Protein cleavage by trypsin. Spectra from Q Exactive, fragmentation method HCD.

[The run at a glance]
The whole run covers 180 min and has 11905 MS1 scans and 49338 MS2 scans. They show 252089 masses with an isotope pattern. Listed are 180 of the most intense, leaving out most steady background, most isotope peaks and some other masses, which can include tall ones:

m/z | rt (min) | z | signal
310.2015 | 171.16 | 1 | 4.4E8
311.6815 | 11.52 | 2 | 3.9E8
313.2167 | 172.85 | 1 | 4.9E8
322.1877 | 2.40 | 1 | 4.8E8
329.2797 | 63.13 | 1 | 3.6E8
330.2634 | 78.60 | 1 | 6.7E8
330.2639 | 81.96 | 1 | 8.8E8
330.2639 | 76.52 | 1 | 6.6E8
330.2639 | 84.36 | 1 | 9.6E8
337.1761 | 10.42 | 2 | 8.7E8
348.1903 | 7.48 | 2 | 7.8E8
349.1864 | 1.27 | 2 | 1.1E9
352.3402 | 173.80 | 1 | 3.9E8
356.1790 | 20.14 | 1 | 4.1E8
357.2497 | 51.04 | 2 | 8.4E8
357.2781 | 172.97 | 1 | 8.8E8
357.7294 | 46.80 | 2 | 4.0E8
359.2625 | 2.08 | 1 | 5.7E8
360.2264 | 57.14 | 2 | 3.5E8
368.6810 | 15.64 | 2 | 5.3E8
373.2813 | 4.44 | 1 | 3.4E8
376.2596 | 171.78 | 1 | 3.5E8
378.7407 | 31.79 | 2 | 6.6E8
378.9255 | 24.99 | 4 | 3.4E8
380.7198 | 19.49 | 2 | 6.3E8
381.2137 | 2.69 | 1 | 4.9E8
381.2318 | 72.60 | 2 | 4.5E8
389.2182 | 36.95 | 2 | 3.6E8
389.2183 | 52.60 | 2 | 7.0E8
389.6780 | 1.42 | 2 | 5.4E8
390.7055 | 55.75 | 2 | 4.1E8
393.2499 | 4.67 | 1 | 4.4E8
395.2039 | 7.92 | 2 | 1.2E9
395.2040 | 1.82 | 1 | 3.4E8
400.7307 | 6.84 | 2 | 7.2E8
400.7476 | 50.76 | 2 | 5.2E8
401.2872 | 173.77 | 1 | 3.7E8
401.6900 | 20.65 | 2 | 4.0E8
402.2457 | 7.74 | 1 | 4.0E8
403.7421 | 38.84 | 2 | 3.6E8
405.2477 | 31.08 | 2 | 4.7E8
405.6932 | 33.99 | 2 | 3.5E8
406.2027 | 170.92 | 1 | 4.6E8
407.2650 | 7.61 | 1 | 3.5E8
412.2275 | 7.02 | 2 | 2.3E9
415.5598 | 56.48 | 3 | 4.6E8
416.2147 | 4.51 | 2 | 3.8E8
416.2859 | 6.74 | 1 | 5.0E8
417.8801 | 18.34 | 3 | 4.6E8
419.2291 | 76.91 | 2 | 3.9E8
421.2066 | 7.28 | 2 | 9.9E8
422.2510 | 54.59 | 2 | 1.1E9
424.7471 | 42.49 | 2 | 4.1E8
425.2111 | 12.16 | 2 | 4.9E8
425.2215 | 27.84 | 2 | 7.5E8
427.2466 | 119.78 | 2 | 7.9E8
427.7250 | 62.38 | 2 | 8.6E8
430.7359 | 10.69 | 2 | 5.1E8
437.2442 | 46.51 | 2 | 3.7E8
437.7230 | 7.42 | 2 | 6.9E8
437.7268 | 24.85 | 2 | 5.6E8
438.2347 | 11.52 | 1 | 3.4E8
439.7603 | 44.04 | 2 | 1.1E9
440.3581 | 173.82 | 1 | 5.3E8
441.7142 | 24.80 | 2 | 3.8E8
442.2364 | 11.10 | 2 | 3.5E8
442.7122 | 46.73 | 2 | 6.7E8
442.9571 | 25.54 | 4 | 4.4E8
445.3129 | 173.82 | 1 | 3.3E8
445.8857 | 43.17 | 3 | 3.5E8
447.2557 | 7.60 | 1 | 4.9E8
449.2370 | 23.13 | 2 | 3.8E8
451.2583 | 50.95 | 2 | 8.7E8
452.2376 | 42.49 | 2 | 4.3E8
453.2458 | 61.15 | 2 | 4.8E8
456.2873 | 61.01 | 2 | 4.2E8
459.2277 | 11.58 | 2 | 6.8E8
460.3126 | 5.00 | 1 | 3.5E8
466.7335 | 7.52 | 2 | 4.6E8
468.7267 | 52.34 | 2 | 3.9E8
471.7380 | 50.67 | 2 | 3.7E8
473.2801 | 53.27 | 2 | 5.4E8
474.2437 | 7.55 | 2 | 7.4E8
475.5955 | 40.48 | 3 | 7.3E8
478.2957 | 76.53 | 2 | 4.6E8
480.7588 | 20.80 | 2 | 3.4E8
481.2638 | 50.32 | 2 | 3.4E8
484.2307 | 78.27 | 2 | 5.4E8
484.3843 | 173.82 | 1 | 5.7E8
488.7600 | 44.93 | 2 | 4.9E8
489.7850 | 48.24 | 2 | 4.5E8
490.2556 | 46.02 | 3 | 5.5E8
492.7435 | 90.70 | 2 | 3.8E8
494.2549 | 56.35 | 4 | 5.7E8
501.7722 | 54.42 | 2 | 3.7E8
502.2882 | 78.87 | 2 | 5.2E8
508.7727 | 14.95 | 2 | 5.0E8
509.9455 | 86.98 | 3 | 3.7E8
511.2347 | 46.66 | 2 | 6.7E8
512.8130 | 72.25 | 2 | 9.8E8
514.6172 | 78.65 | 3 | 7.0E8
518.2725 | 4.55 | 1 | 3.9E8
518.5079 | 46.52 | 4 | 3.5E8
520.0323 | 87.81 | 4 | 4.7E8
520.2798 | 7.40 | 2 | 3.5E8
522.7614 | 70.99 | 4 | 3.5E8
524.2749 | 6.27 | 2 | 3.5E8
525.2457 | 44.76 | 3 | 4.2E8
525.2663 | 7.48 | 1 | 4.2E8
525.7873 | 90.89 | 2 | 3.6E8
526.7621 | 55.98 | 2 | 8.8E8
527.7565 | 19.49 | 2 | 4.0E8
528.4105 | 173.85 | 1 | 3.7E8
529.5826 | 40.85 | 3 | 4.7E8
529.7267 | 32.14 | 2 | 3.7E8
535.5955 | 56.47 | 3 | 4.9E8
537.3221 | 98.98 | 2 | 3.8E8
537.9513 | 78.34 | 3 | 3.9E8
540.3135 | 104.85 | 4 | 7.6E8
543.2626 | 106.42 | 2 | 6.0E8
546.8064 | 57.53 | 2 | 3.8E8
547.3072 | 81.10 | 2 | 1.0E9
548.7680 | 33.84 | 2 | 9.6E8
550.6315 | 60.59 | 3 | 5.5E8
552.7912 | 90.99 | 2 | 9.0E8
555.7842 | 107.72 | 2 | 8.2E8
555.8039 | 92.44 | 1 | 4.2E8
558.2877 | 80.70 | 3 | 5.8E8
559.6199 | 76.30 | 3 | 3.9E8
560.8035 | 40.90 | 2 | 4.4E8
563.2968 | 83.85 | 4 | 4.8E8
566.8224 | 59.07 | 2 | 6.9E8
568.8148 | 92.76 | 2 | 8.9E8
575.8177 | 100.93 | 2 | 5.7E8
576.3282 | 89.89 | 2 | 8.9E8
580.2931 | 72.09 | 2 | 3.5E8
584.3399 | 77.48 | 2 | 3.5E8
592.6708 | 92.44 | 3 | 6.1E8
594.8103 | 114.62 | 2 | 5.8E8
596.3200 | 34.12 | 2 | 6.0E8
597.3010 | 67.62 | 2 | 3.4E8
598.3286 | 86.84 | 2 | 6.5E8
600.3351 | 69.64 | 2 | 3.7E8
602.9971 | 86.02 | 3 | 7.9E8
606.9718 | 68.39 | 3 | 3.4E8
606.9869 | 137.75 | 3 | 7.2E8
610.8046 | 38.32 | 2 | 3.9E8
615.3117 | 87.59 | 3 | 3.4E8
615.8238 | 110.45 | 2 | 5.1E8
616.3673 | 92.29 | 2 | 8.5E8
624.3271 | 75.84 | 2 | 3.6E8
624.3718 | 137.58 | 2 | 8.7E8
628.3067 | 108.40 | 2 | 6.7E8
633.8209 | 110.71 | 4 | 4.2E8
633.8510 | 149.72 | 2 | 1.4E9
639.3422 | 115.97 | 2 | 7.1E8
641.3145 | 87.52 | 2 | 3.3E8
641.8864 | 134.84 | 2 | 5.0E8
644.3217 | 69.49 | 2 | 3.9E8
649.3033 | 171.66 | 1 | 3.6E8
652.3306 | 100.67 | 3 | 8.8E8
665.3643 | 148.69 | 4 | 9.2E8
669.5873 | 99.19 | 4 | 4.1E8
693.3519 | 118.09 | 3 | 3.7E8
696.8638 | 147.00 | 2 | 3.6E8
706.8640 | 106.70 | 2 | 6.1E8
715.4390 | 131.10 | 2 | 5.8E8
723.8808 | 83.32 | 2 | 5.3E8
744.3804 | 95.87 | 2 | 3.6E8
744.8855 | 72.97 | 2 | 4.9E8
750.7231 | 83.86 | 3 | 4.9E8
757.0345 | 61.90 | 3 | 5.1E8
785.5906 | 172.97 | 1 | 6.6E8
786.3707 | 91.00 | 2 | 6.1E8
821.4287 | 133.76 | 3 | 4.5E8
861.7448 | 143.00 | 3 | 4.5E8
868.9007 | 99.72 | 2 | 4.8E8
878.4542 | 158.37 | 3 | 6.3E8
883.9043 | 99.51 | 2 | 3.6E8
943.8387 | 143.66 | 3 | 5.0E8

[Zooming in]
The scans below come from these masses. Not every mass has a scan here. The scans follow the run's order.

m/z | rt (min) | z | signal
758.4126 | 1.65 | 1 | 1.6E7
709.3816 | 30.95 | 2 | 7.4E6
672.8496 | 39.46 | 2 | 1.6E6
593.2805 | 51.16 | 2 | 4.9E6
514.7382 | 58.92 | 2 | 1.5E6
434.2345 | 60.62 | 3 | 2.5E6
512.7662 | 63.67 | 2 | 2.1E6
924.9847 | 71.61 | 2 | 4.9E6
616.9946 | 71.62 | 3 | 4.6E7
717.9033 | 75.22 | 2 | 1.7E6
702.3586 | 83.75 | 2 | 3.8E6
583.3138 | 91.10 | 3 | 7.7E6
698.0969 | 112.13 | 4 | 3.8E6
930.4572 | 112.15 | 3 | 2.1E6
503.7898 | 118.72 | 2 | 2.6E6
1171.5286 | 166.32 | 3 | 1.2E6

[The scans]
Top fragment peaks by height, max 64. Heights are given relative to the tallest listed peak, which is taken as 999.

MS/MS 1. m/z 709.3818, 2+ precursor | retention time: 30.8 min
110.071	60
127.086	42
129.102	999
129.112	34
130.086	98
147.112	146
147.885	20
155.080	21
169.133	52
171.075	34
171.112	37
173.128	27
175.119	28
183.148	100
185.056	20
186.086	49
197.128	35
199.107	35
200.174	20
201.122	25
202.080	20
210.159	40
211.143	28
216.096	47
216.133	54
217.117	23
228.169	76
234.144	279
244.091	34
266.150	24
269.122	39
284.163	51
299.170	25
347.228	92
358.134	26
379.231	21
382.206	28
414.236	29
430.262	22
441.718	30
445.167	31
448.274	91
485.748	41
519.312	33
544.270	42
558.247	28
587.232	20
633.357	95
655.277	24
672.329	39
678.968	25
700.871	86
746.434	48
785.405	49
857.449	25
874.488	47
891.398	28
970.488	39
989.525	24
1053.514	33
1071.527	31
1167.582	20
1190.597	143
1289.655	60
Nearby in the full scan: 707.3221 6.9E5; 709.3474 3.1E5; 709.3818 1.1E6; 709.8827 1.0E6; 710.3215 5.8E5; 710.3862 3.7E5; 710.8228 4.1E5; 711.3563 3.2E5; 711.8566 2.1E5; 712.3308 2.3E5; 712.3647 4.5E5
What it could be:
1. KVSNDQINATLSK 99%
Labelled peaks: y1-H2O (129.102), y2 (234.144), y1 (147.112), y11 (1190.597), y1-NH3 (130.086), y6 (633.357), y3 (347.228), y4 (448.274), precursor-NH3++ (700.871), b2 (228.169), y12 (1289.655), y2-H2O (216.133), int. NA (186.086), b7 (785.405), y7 (746.434), int. DQ-CO (216.096), y8 (874.488), b5 (544.270), b9++ (485.748), b2-H2O (210.159), b9 (970.488), b6 (672.329), int. DQ (244.091), b10-H2O (1053.514), y5 (519.312), b10 (1071.527), int. SNDQ (445.167), b8-NH3++ (441.718), b2-NH3 (211.143), int. LS-CO (173.128), int. NDQ (358.134), int. INA (299.170), int. LS (201.122), y9 (989.525), y2-NH3 (217.117), y4-H2O (430.262), b11-NH3 (1167.582), a2 (200.174), int. SN (202.080)

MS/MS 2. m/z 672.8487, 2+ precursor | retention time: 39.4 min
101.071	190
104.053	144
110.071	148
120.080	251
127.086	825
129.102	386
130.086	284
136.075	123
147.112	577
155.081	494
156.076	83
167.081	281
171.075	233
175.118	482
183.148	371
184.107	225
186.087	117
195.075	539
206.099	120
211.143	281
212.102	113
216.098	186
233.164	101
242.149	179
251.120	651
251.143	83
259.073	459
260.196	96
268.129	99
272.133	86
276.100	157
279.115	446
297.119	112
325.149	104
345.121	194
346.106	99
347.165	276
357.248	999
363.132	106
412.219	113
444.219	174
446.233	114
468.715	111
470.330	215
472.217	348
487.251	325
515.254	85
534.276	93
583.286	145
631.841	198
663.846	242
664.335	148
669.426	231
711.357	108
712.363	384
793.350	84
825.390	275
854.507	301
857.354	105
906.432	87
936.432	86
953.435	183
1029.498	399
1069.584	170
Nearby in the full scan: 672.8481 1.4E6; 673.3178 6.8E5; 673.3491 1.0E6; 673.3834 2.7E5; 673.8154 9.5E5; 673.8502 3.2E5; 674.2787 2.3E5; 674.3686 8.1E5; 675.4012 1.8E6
What it could be:
1. QM(ox)SQGQAQLPIK 99%
Labelled peaks: y3 (357.248), y1 (147.112), b2-NH3 (259.073), y1-H2O (129.102), y8 (854.507), y1-NH3 (130.086), precursor-H2O++ (663.846), y6 (669.426), y4 (470.330), b3-H2O (345.121), a1 (101.071), b2 (276.100), precursor-NH3++ (664.335), Imm-M (104.053), b2-CH4SO (212.102), b3 (363.132), b8-H2O (857.354), b3-NH3 (346.106), y2 (260.196)

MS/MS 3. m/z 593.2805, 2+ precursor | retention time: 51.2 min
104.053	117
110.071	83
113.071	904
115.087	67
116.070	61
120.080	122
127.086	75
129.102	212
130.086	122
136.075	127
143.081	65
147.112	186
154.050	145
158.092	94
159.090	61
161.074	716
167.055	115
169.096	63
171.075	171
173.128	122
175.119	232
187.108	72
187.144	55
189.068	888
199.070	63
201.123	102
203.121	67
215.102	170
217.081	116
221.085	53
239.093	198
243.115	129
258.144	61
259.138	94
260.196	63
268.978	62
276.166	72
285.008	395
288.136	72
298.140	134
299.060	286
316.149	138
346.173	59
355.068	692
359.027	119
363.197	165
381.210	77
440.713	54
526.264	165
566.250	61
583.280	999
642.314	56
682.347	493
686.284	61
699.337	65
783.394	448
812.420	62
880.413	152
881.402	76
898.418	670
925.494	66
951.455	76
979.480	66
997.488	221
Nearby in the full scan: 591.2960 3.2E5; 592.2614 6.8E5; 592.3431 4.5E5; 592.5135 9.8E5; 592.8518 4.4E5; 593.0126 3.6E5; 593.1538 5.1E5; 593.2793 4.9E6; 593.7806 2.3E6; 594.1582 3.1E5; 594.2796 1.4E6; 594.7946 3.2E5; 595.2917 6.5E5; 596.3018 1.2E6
What it could be:
1. GMVDTVGYSTR 99%
Labelled peaks: y5 (583.280), b2 (189.068), a2 (161.074), y8 (898.418), y6 (682.347), y7 (783.394), y1 (175.119), y9 (997.488), int. VD (215.102), y3 (363.197), y4 (526.264), y8-H2O (880.413), int. VDT (316.149), int. VDT-H2O (298.140), Imm-Y (136.075), int. TV-CO (173.128), Imm-M (104.053), int. DT (217.081), int. TV (201.123), y2-NH3 (259.138), y1-NH3 (158.092), y8-NH3 (881.402), y2 (276.166), int. VD-CO (187.108), b3 (288.136), y9-H2O (979.480), int. DT-H2O (199.070), int. TVG (258.144), y5-NH3 (566.250), y3-NH3 (346.173), y8-H2O++ (440.713)

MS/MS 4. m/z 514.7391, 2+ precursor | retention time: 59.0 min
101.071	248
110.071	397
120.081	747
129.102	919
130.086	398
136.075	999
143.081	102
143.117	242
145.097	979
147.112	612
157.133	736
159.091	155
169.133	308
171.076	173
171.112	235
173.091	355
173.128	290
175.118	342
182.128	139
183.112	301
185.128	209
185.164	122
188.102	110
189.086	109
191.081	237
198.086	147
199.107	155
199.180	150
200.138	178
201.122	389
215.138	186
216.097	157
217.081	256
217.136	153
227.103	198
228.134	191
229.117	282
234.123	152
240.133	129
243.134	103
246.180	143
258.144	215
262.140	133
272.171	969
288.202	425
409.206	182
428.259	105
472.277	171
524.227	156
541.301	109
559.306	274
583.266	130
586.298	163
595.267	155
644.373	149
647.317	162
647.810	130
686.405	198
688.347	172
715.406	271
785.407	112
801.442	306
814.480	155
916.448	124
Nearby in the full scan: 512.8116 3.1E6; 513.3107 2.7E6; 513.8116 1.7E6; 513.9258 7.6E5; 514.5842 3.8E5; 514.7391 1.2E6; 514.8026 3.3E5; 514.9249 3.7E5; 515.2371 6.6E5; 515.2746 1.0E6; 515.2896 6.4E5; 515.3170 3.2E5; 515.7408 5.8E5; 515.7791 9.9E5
What it could be:
1. TANFADFDK 99%
Labelled peaks: a2 (145.097), y1-H2O (129.102), Imm-F (120.081), y1 (147.112), y1-NH3 (130.086), b2 (173.091), y3 (409.206), y4 (524.227), y5 (595.267), y2 (262.140)

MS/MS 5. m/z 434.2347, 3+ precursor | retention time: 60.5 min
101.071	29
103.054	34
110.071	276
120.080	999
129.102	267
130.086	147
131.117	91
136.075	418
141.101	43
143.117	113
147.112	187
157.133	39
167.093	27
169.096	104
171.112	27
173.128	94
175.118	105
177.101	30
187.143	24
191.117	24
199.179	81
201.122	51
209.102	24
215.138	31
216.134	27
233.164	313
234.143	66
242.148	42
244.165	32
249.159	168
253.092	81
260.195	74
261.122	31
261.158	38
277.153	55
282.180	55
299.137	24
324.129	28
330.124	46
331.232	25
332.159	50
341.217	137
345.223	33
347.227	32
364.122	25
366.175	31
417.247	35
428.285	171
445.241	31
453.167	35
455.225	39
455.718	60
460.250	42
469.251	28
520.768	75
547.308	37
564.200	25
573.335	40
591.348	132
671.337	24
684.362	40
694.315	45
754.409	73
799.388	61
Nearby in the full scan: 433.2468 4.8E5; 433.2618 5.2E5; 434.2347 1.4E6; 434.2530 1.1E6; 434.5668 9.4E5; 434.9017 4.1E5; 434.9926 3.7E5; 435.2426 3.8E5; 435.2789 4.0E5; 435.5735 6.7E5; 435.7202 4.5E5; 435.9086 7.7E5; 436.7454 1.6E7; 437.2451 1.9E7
What it could be:
1. FILQDHAELSK 99%
Labelled peaks: Imm-F (120.080), a2 (233.164), Imm-H (110.071), y1-H2O (129.102), y1 (147.112), y1-NH3 (130.086), int. LS-CO (173.128), int. DH (253.092), y9++ (520.768), y2 (234.143), y7 (799.388), y8-NH3++ (455.718), int. LS (201.122), int. LQ (242.148), y6 (684.362), y8-H2O++ (455.225), b2 (261.158), y5 (547.308), int. DHAE (453.167), y3 (347.227), Imm-Q (101.071), int. DHA (324.129), y2-H2O (216.134), int. HA (209.102)

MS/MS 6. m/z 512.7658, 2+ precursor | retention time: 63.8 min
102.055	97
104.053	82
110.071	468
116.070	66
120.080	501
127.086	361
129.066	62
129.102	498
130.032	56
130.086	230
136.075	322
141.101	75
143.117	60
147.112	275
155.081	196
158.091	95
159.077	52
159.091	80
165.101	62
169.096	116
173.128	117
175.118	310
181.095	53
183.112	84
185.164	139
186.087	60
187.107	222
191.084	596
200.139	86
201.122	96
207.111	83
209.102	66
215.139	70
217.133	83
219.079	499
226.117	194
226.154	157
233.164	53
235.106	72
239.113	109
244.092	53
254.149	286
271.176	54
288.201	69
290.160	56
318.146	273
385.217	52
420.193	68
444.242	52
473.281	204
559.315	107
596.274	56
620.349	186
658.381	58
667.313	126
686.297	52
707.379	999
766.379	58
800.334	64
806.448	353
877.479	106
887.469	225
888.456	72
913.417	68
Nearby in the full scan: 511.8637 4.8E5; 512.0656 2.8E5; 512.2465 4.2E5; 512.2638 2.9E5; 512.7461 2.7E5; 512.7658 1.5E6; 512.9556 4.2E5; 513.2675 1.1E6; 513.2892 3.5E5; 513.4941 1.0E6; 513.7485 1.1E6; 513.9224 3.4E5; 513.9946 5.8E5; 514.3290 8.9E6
What it could be:
1. M(ox)AVSFANLR 99%
Labelled peaks: y6 (707.379), a2 (191.084), Imm-F (120.080), b2 (219.079), y7 (806.448), y1 (175.118), b3-CH4SO (254.149), b3 (318.146), int. VS (187.107), y4 (473.281), b2-CH4SO (155.081), y5 (620.349), int. VS-H2O (169.096), y8 (877.479), y1-NH3 (158.091), int. SF-CO (207.111), Imm-M (104.053), int. SF (235.106), y2 (288.201), int. AN (186.087), y2-NH3 (271.176), y3-NH3 (385.217)

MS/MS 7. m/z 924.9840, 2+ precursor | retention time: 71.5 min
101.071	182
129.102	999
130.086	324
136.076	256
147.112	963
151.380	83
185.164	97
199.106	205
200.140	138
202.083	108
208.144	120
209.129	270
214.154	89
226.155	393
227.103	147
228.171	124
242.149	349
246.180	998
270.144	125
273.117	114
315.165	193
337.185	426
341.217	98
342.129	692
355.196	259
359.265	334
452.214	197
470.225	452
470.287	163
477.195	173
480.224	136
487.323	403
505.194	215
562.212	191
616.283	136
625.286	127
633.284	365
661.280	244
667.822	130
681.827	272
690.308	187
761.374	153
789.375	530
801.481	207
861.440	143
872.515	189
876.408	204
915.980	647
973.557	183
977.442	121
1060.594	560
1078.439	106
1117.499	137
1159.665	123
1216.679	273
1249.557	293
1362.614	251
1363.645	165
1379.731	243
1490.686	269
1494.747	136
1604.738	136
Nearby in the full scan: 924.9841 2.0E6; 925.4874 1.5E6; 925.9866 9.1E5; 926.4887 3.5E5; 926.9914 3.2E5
What it could be:
1. KPEDYGVSTASNIQIVK 99%
Labelled peaks: y1-H2O (129.102), y2 (246.180), y1 (147.112), int. PED (342.129), precursor-H2O++ (915.980), y10 (1060.594), b7 (789.375), b4 (470.225), b3-H2O (337.185), y4 (487.323), b2 (226.155), b5 (633.284), int. IQ (242.149), y3 (359.265), y1-NH3 (130.086), b12 (1249.557), y12 (1216.679), b13++ (681.827), b2-NH3 (209.129), b14 (1490.686), b3 (355.196), Imm-Y (136.076), int. PEDYGV (661.280), y13 (1379.731), int. PEDY (505.194), y7 (801.481), int. PE-CO (199.106), b8 (876.408), b4-H2O (452.214), int. SNI (315.165), int. PEDYG (562.212), y8 (872.515), b6 (690.308), y9 (973.557), Imm-Q (101.071), int. PE (227.103), b11-H2O (1117.499), b12-H2O++ (616.283), b9-H2O++ (480.224), b12++ (625.286), y2-H2O (228.171), y11 (1159.665), b9 (977.442), b2-H2O (208.144), int. ASN (273.117), int. SN (202.083), int. QIV (341.217), int. IQ-CO (214.154)

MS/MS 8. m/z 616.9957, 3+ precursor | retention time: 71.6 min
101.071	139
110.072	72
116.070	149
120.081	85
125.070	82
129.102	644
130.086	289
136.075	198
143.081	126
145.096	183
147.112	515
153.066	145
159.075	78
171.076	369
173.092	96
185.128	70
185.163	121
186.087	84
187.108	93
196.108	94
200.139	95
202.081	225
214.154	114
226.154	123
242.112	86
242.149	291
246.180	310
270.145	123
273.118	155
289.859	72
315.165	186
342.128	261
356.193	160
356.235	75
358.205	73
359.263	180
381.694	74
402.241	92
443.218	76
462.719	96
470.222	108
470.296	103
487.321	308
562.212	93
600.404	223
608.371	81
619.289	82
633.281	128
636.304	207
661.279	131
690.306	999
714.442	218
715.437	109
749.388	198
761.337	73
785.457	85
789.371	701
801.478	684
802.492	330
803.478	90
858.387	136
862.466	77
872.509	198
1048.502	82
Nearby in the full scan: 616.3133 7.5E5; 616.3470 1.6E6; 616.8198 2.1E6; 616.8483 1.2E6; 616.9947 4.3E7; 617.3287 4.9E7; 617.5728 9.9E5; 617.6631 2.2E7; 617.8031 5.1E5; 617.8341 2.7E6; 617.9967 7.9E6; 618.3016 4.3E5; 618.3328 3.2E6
The same neutral mass as scan 7, at another charge and at about the same time. Shared peaks include scan 7's b6, b7, y1, y2, y3, y4, y7 and y8.
What it could be:
1. KPEDYGVSTASNIQIVK 99%
Labelled peaks: b6 (690.306), b7 (789.371), y7 (801.478), y1-H2O (129.102), y1 (147.112), y2 (246.180), y4 (487.321), int. IQ (242.149), y1-NH3 (130.086), int. PED (342.128), int. SN (202.081), y5 (600.404), y6 (714.442), Imm-Y (136.075), y8 (872.509), int. SNI (315.165), int. TA-CO (145.096), y3 (359.263), int. NIQ (356.193), int. ASN (273.118), Imm-Q (101.071), b8-H2O (858.387), int. PEDYGV (661.279), b5 (633.281), b2 (226.154), int. IQ-CO (214.154), b4 (470.222), y4-NH3 (470.296), int. TA (173.092), int. VS (187.108), int. PEDYG (562.212), int. AS (159.075)

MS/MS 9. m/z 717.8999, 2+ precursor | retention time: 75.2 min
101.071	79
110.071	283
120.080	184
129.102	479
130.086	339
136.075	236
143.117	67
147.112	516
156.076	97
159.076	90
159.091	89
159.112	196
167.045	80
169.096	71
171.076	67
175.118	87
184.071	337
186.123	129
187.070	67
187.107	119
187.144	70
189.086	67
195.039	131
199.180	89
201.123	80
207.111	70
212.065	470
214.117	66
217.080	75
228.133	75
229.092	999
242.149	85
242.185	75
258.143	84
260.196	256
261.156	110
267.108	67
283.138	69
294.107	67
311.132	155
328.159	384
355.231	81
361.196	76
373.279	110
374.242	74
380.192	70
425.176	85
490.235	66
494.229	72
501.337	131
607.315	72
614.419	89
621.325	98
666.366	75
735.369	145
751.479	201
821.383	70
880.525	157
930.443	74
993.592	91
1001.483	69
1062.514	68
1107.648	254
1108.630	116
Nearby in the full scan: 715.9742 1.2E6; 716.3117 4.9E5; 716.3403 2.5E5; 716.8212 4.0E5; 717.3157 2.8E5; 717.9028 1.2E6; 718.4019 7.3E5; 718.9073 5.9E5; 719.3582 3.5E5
What it could be:
1. NNVNLEHIQILK 90%
Labelled peaks: b2 (229.092), y1 (147.112), y1-H2O (129.102), b2-NH3 (212.065), b3 (328.159), y1-NH3 (130.086), Imm-H (110.071), y2 (260.196), y9 (1107.648), y6 (751.479), y7 (880.525), b3-NH3 (311.132), y4 (501.337), int. NV-CO (186.123), y3 (373.279), y5 (614.419), int. IQ (242.149), b4-NH3 (425.176), int. IQI (355.231), Imm-Q (101.071), int. NL (228.133), y2-H2O (242.185), b7 (821.383), int. LEH (380.192), int. EH (267.108), int. NV (214.117)

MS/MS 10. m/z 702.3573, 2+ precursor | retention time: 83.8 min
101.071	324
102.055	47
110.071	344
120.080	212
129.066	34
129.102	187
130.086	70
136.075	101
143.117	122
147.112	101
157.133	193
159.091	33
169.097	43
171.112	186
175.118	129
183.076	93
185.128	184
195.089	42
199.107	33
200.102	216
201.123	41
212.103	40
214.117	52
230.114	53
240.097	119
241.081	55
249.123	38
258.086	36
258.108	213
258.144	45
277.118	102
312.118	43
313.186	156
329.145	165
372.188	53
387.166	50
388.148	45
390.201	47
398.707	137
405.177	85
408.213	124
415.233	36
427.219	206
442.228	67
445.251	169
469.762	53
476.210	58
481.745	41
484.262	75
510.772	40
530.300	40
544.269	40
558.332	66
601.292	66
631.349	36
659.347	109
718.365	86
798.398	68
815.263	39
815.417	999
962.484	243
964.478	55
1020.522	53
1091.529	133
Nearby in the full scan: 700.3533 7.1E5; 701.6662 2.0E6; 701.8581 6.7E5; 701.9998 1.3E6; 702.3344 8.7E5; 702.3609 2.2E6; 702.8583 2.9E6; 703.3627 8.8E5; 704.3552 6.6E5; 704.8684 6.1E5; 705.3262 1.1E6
What it could be:
1. IAQEFPC(cam)IGNVR 99%
Labelled peaks: y7 (815.417), Imm-Q (101.071), y8 (962.484), int. AQ (200.102), int. QE (258.108), Imm-F (120.080), a2 (157.133), int. IG (171.112), b2 (185.128), y4 (445.251), int. AQE (329.145), b3 (313.186), y9 (1091.529), y1 (175.118), y7++ (408.213), int. IG-CO (143.117), int. QE-H2O (240.097), int. EF (277.118), y6 (718.365), int. QEF (405.177), b4 (442.228), y10-H2O++ (601.292), y5 (558.332), int. AQEF (476.210), int. QE-CO (230.114), int. NV (214.117), int. QEF-H2O (387.166), Imm-E (102.055), y8++ (481.745), int. EF-CO (249.123)

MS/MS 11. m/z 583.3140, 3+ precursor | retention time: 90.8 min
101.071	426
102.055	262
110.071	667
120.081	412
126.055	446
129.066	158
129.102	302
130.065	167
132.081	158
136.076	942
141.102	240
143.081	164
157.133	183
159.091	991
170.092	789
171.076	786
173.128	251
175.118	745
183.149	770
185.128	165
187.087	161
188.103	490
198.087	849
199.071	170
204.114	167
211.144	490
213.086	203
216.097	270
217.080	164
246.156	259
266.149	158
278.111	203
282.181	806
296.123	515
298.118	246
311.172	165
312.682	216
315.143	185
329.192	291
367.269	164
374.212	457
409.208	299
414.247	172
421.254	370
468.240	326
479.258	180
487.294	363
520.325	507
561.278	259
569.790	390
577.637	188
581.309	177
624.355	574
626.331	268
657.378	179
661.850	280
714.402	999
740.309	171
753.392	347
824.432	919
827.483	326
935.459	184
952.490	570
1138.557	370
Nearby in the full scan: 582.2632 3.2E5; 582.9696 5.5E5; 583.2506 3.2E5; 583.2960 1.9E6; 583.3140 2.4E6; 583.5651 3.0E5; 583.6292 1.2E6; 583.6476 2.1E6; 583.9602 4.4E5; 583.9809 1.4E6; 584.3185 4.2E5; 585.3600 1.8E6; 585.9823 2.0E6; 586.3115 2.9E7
What it could be:
1. QSPLALWQAEHIQAR 99%
Labelled peaks: Imm-W (159.091), y7 (824.432), b2-H2O (198.087), int. PLA (282.181), int. PL-CO (183.149), y1 (175.118), Imm-H (110.071), y5 (624.355), y8 (952.490), b3-NH3 (296.123), a2 (188.103), int. PL (211.144), y3 (374.212), a1 (101.071), y9++ (569.790), y4 (487.294), y6 (753.392), y8-NH3++ (468.240), b4-NH3 (409.208), y11++ (661.850), b2 (216.097), y10++ (626.331), Imm-E (102.055), y2 (246.156), y9-NH3++ (561.278), y5++ (312.682), precursor-NH3+++ (577.637), int. WQ (315.143), y8-NH3 (935.459), int. LA-CO (157.133), b5-H2O (479.258), b2-NH3 (199.071), int. LA (185.128)

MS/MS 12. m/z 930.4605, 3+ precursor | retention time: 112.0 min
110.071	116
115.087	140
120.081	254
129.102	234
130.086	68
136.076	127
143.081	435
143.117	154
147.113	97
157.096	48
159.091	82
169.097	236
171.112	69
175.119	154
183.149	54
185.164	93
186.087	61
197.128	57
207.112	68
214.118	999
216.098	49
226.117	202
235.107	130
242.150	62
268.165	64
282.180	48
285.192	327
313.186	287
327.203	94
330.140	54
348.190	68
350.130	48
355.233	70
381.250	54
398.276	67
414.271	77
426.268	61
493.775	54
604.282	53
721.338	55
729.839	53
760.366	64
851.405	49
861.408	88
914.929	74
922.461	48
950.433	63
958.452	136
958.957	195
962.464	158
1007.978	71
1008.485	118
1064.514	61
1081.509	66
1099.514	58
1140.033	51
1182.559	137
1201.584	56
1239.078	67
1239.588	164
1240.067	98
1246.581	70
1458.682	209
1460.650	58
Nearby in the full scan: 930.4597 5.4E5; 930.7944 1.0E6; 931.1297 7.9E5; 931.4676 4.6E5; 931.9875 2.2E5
What it could be:
1. AAAVLSDFVSGANKPDFHTTGVNWER 99%
Labelled peaks: b3 (214.118), b2 (143.081), a4 (285.192), b4 (313.186), Imm-F (120.081), int. GV-CO (129.102), y12 (1458.682), y17++ M+1 (958.957), y22++ M+1 (1239.588), y8 (962.464), int. AV-CO (143.117), y1 (175.119), a2 (115.087), y21++ (1182.559), y17++ (958.452), y18++ M+1 (1008.485), Imm-H (110.071), y7 (861.408), Imm-W (159.091), y16++ (914.929), y18++ (1007.978), int. AAVL (355.233), y10 (1246.581), int. AV (171.112), a5 (398.276), y22++ (1239.078), y19++ (1081.509), y6 (760.366), int. AAV (242.150), int. AN (186.087), b5 (426.268), y9 (1099.514), y12-NH3++ (721.338), int. SGAN (330.140), y4 (604.282), y12++ (729.839), int. SGA (216.098), int. SDF (350.130), int. GV (157.096)

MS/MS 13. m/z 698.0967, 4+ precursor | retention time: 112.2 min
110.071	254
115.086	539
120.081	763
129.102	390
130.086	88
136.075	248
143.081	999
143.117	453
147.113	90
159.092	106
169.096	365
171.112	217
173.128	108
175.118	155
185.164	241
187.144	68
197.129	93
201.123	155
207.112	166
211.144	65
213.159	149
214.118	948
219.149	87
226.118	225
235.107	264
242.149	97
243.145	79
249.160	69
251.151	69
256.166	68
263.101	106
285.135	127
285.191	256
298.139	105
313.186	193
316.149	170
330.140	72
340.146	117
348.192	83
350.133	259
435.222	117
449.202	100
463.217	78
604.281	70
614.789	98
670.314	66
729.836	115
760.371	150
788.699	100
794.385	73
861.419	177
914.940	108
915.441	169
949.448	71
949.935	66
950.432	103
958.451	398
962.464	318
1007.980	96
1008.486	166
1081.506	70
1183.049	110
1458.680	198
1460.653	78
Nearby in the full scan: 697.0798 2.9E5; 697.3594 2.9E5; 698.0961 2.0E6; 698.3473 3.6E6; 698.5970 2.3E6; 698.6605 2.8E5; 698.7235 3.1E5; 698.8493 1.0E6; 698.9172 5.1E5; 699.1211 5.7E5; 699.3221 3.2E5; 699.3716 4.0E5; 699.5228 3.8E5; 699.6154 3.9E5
Same neutral mass as scan 12, at another charge and at about the same time. The peaks in common include that scan's y6, y7, y8, y12, y12++, y16++, y17++ and y18++.
What it could be:
1. AAAVLSDFVSGANKPDFHTTGVNWER 99%
Labelled peaks: b2 (143.081), b3 (214.118), Imm-F (120.081), a2 (115.086), int. AV-CO (143.117), y17++ (958.451), y8 (962.464), int. DF-CO (235.107), int. SDF (350.133), a4 (285.191), Imm-H (110.071), int. VL-CO (185.164), int. AV (171.112), y12 (1458.680), b4 (313.186), y7 (861.419), int. LSD (316.149), y16++ M+1 (915.441), y18++ M+1 (1008.486), y1 (175.118), int. LS (201.123), y6 (760.371), int. VL (213.159), int. FH (285.135), y12++ (729.836), int. LS-CO (173.128), y16++ (914.940), int. DF (263.101), Imm-W (159.092), int. LSD-H2O (298.139), y17-NH3++ M+1 (950.432), y21+++ (788.699), int. SDFV (449.202), y10-H2O++ (614.789), int. AAV (242.149), y18++ (1007.980), int. NK (243.145), int. LSDF (463.217), int. SGAN (330.140), y17-H2O++ (949.448), y4 (604.281), y17-NH3++ (949.935)

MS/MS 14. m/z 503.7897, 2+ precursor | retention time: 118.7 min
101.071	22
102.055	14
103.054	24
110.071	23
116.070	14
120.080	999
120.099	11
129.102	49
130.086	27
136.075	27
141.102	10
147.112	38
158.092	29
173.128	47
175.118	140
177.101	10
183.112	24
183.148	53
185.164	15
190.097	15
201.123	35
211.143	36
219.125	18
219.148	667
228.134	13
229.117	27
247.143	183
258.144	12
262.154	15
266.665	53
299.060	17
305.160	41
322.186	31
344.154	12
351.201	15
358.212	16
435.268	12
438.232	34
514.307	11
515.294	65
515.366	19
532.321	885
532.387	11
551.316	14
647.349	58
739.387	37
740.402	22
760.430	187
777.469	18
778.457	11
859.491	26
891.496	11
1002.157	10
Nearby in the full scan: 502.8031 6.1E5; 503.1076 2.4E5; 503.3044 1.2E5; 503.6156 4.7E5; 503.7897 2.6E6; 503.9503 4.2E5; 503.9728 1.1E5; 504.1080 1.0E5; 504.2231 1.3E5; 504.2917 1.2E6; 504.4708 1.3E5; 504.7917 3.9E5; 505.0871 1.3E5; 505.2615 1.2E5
What it could be:
1. FVLDPIFR 99%
Labelled peaks: Imm-F (120.080), y4 (532.321), a2 (219.148), y6 (760.430), b2 (247.143), y1 (175.118), y4-NH3 (515.294), y5 (647.349), int. PI-CO (183.148), y4++ (266.665), y2-NH3 (305.160), int. PI (211.143), int. LD-CO (201.123), y2 (322.186), y1-NH3 (158.092), int. LD (229.117), y7 (859.491), int. PIF (358.212), y3 (435.268), y4-H2O (514.307)

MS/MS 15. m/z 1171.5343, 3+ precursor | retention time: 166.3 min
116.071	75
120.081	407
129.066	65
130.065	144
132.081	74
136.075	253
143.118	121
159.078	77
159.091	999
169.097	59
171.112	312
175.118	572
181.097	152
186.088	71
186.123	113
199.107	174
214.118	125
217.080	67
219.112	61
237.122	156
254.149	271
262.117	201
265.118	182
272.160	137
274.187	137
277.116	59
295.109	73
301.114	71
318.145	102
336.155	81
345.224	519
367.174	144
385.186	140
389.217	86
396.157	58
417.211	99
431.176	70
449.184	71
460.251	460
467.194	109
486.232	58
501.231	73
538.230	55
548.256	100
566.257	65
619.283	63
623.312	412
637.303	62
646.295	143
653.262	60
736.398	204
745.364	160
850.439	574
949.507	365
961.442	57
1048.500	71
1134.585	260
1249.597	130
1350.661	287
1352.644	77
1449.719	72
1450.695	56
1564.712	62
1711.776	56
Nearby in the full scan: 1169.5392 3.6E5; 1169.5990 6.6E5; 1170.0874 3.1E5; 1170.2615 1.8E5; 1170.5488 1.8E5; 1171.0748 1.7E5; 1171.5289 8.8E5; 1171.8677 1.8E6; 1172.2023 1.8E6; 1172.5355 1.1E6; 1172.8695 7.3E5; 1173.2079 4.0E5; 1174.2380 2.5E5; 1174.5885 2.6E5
What it could be: no confident match

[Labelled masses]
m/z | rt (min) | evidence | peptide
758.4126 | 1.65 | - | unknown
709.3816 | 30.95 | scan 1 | KVSNDQINATLSK
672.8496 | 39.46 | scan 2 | QM(ox)SQGQAQLPIK
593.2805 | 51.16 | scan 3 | GMVDTVGYSTR
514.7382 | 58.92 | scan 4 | TANFADFDK
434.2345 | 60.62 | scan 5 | FILQDHAELSK
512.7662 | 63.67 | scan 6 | M(ox)AVSFANLR
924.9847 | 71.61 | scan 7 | KPEDYGVSTASNIQIVK
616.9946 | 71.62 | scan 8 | KPEDYGVSTASNIQIVK
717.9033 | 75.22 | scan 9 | NNVNLEHIQILK
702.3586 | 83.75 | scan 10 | IAQEFPC(cam)IGNVR
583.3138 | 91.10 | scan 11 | QSPLALWQAEHIQAR
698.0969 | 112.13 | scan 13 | AAAVLSDFVSGANKPDFHTTGVNWER
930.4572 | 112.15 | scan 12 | AAAVLSDFVSGANKPDFHTTGVNWER
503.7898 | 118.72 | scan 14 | FVLDPIFR
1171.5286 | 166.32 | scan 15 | unknown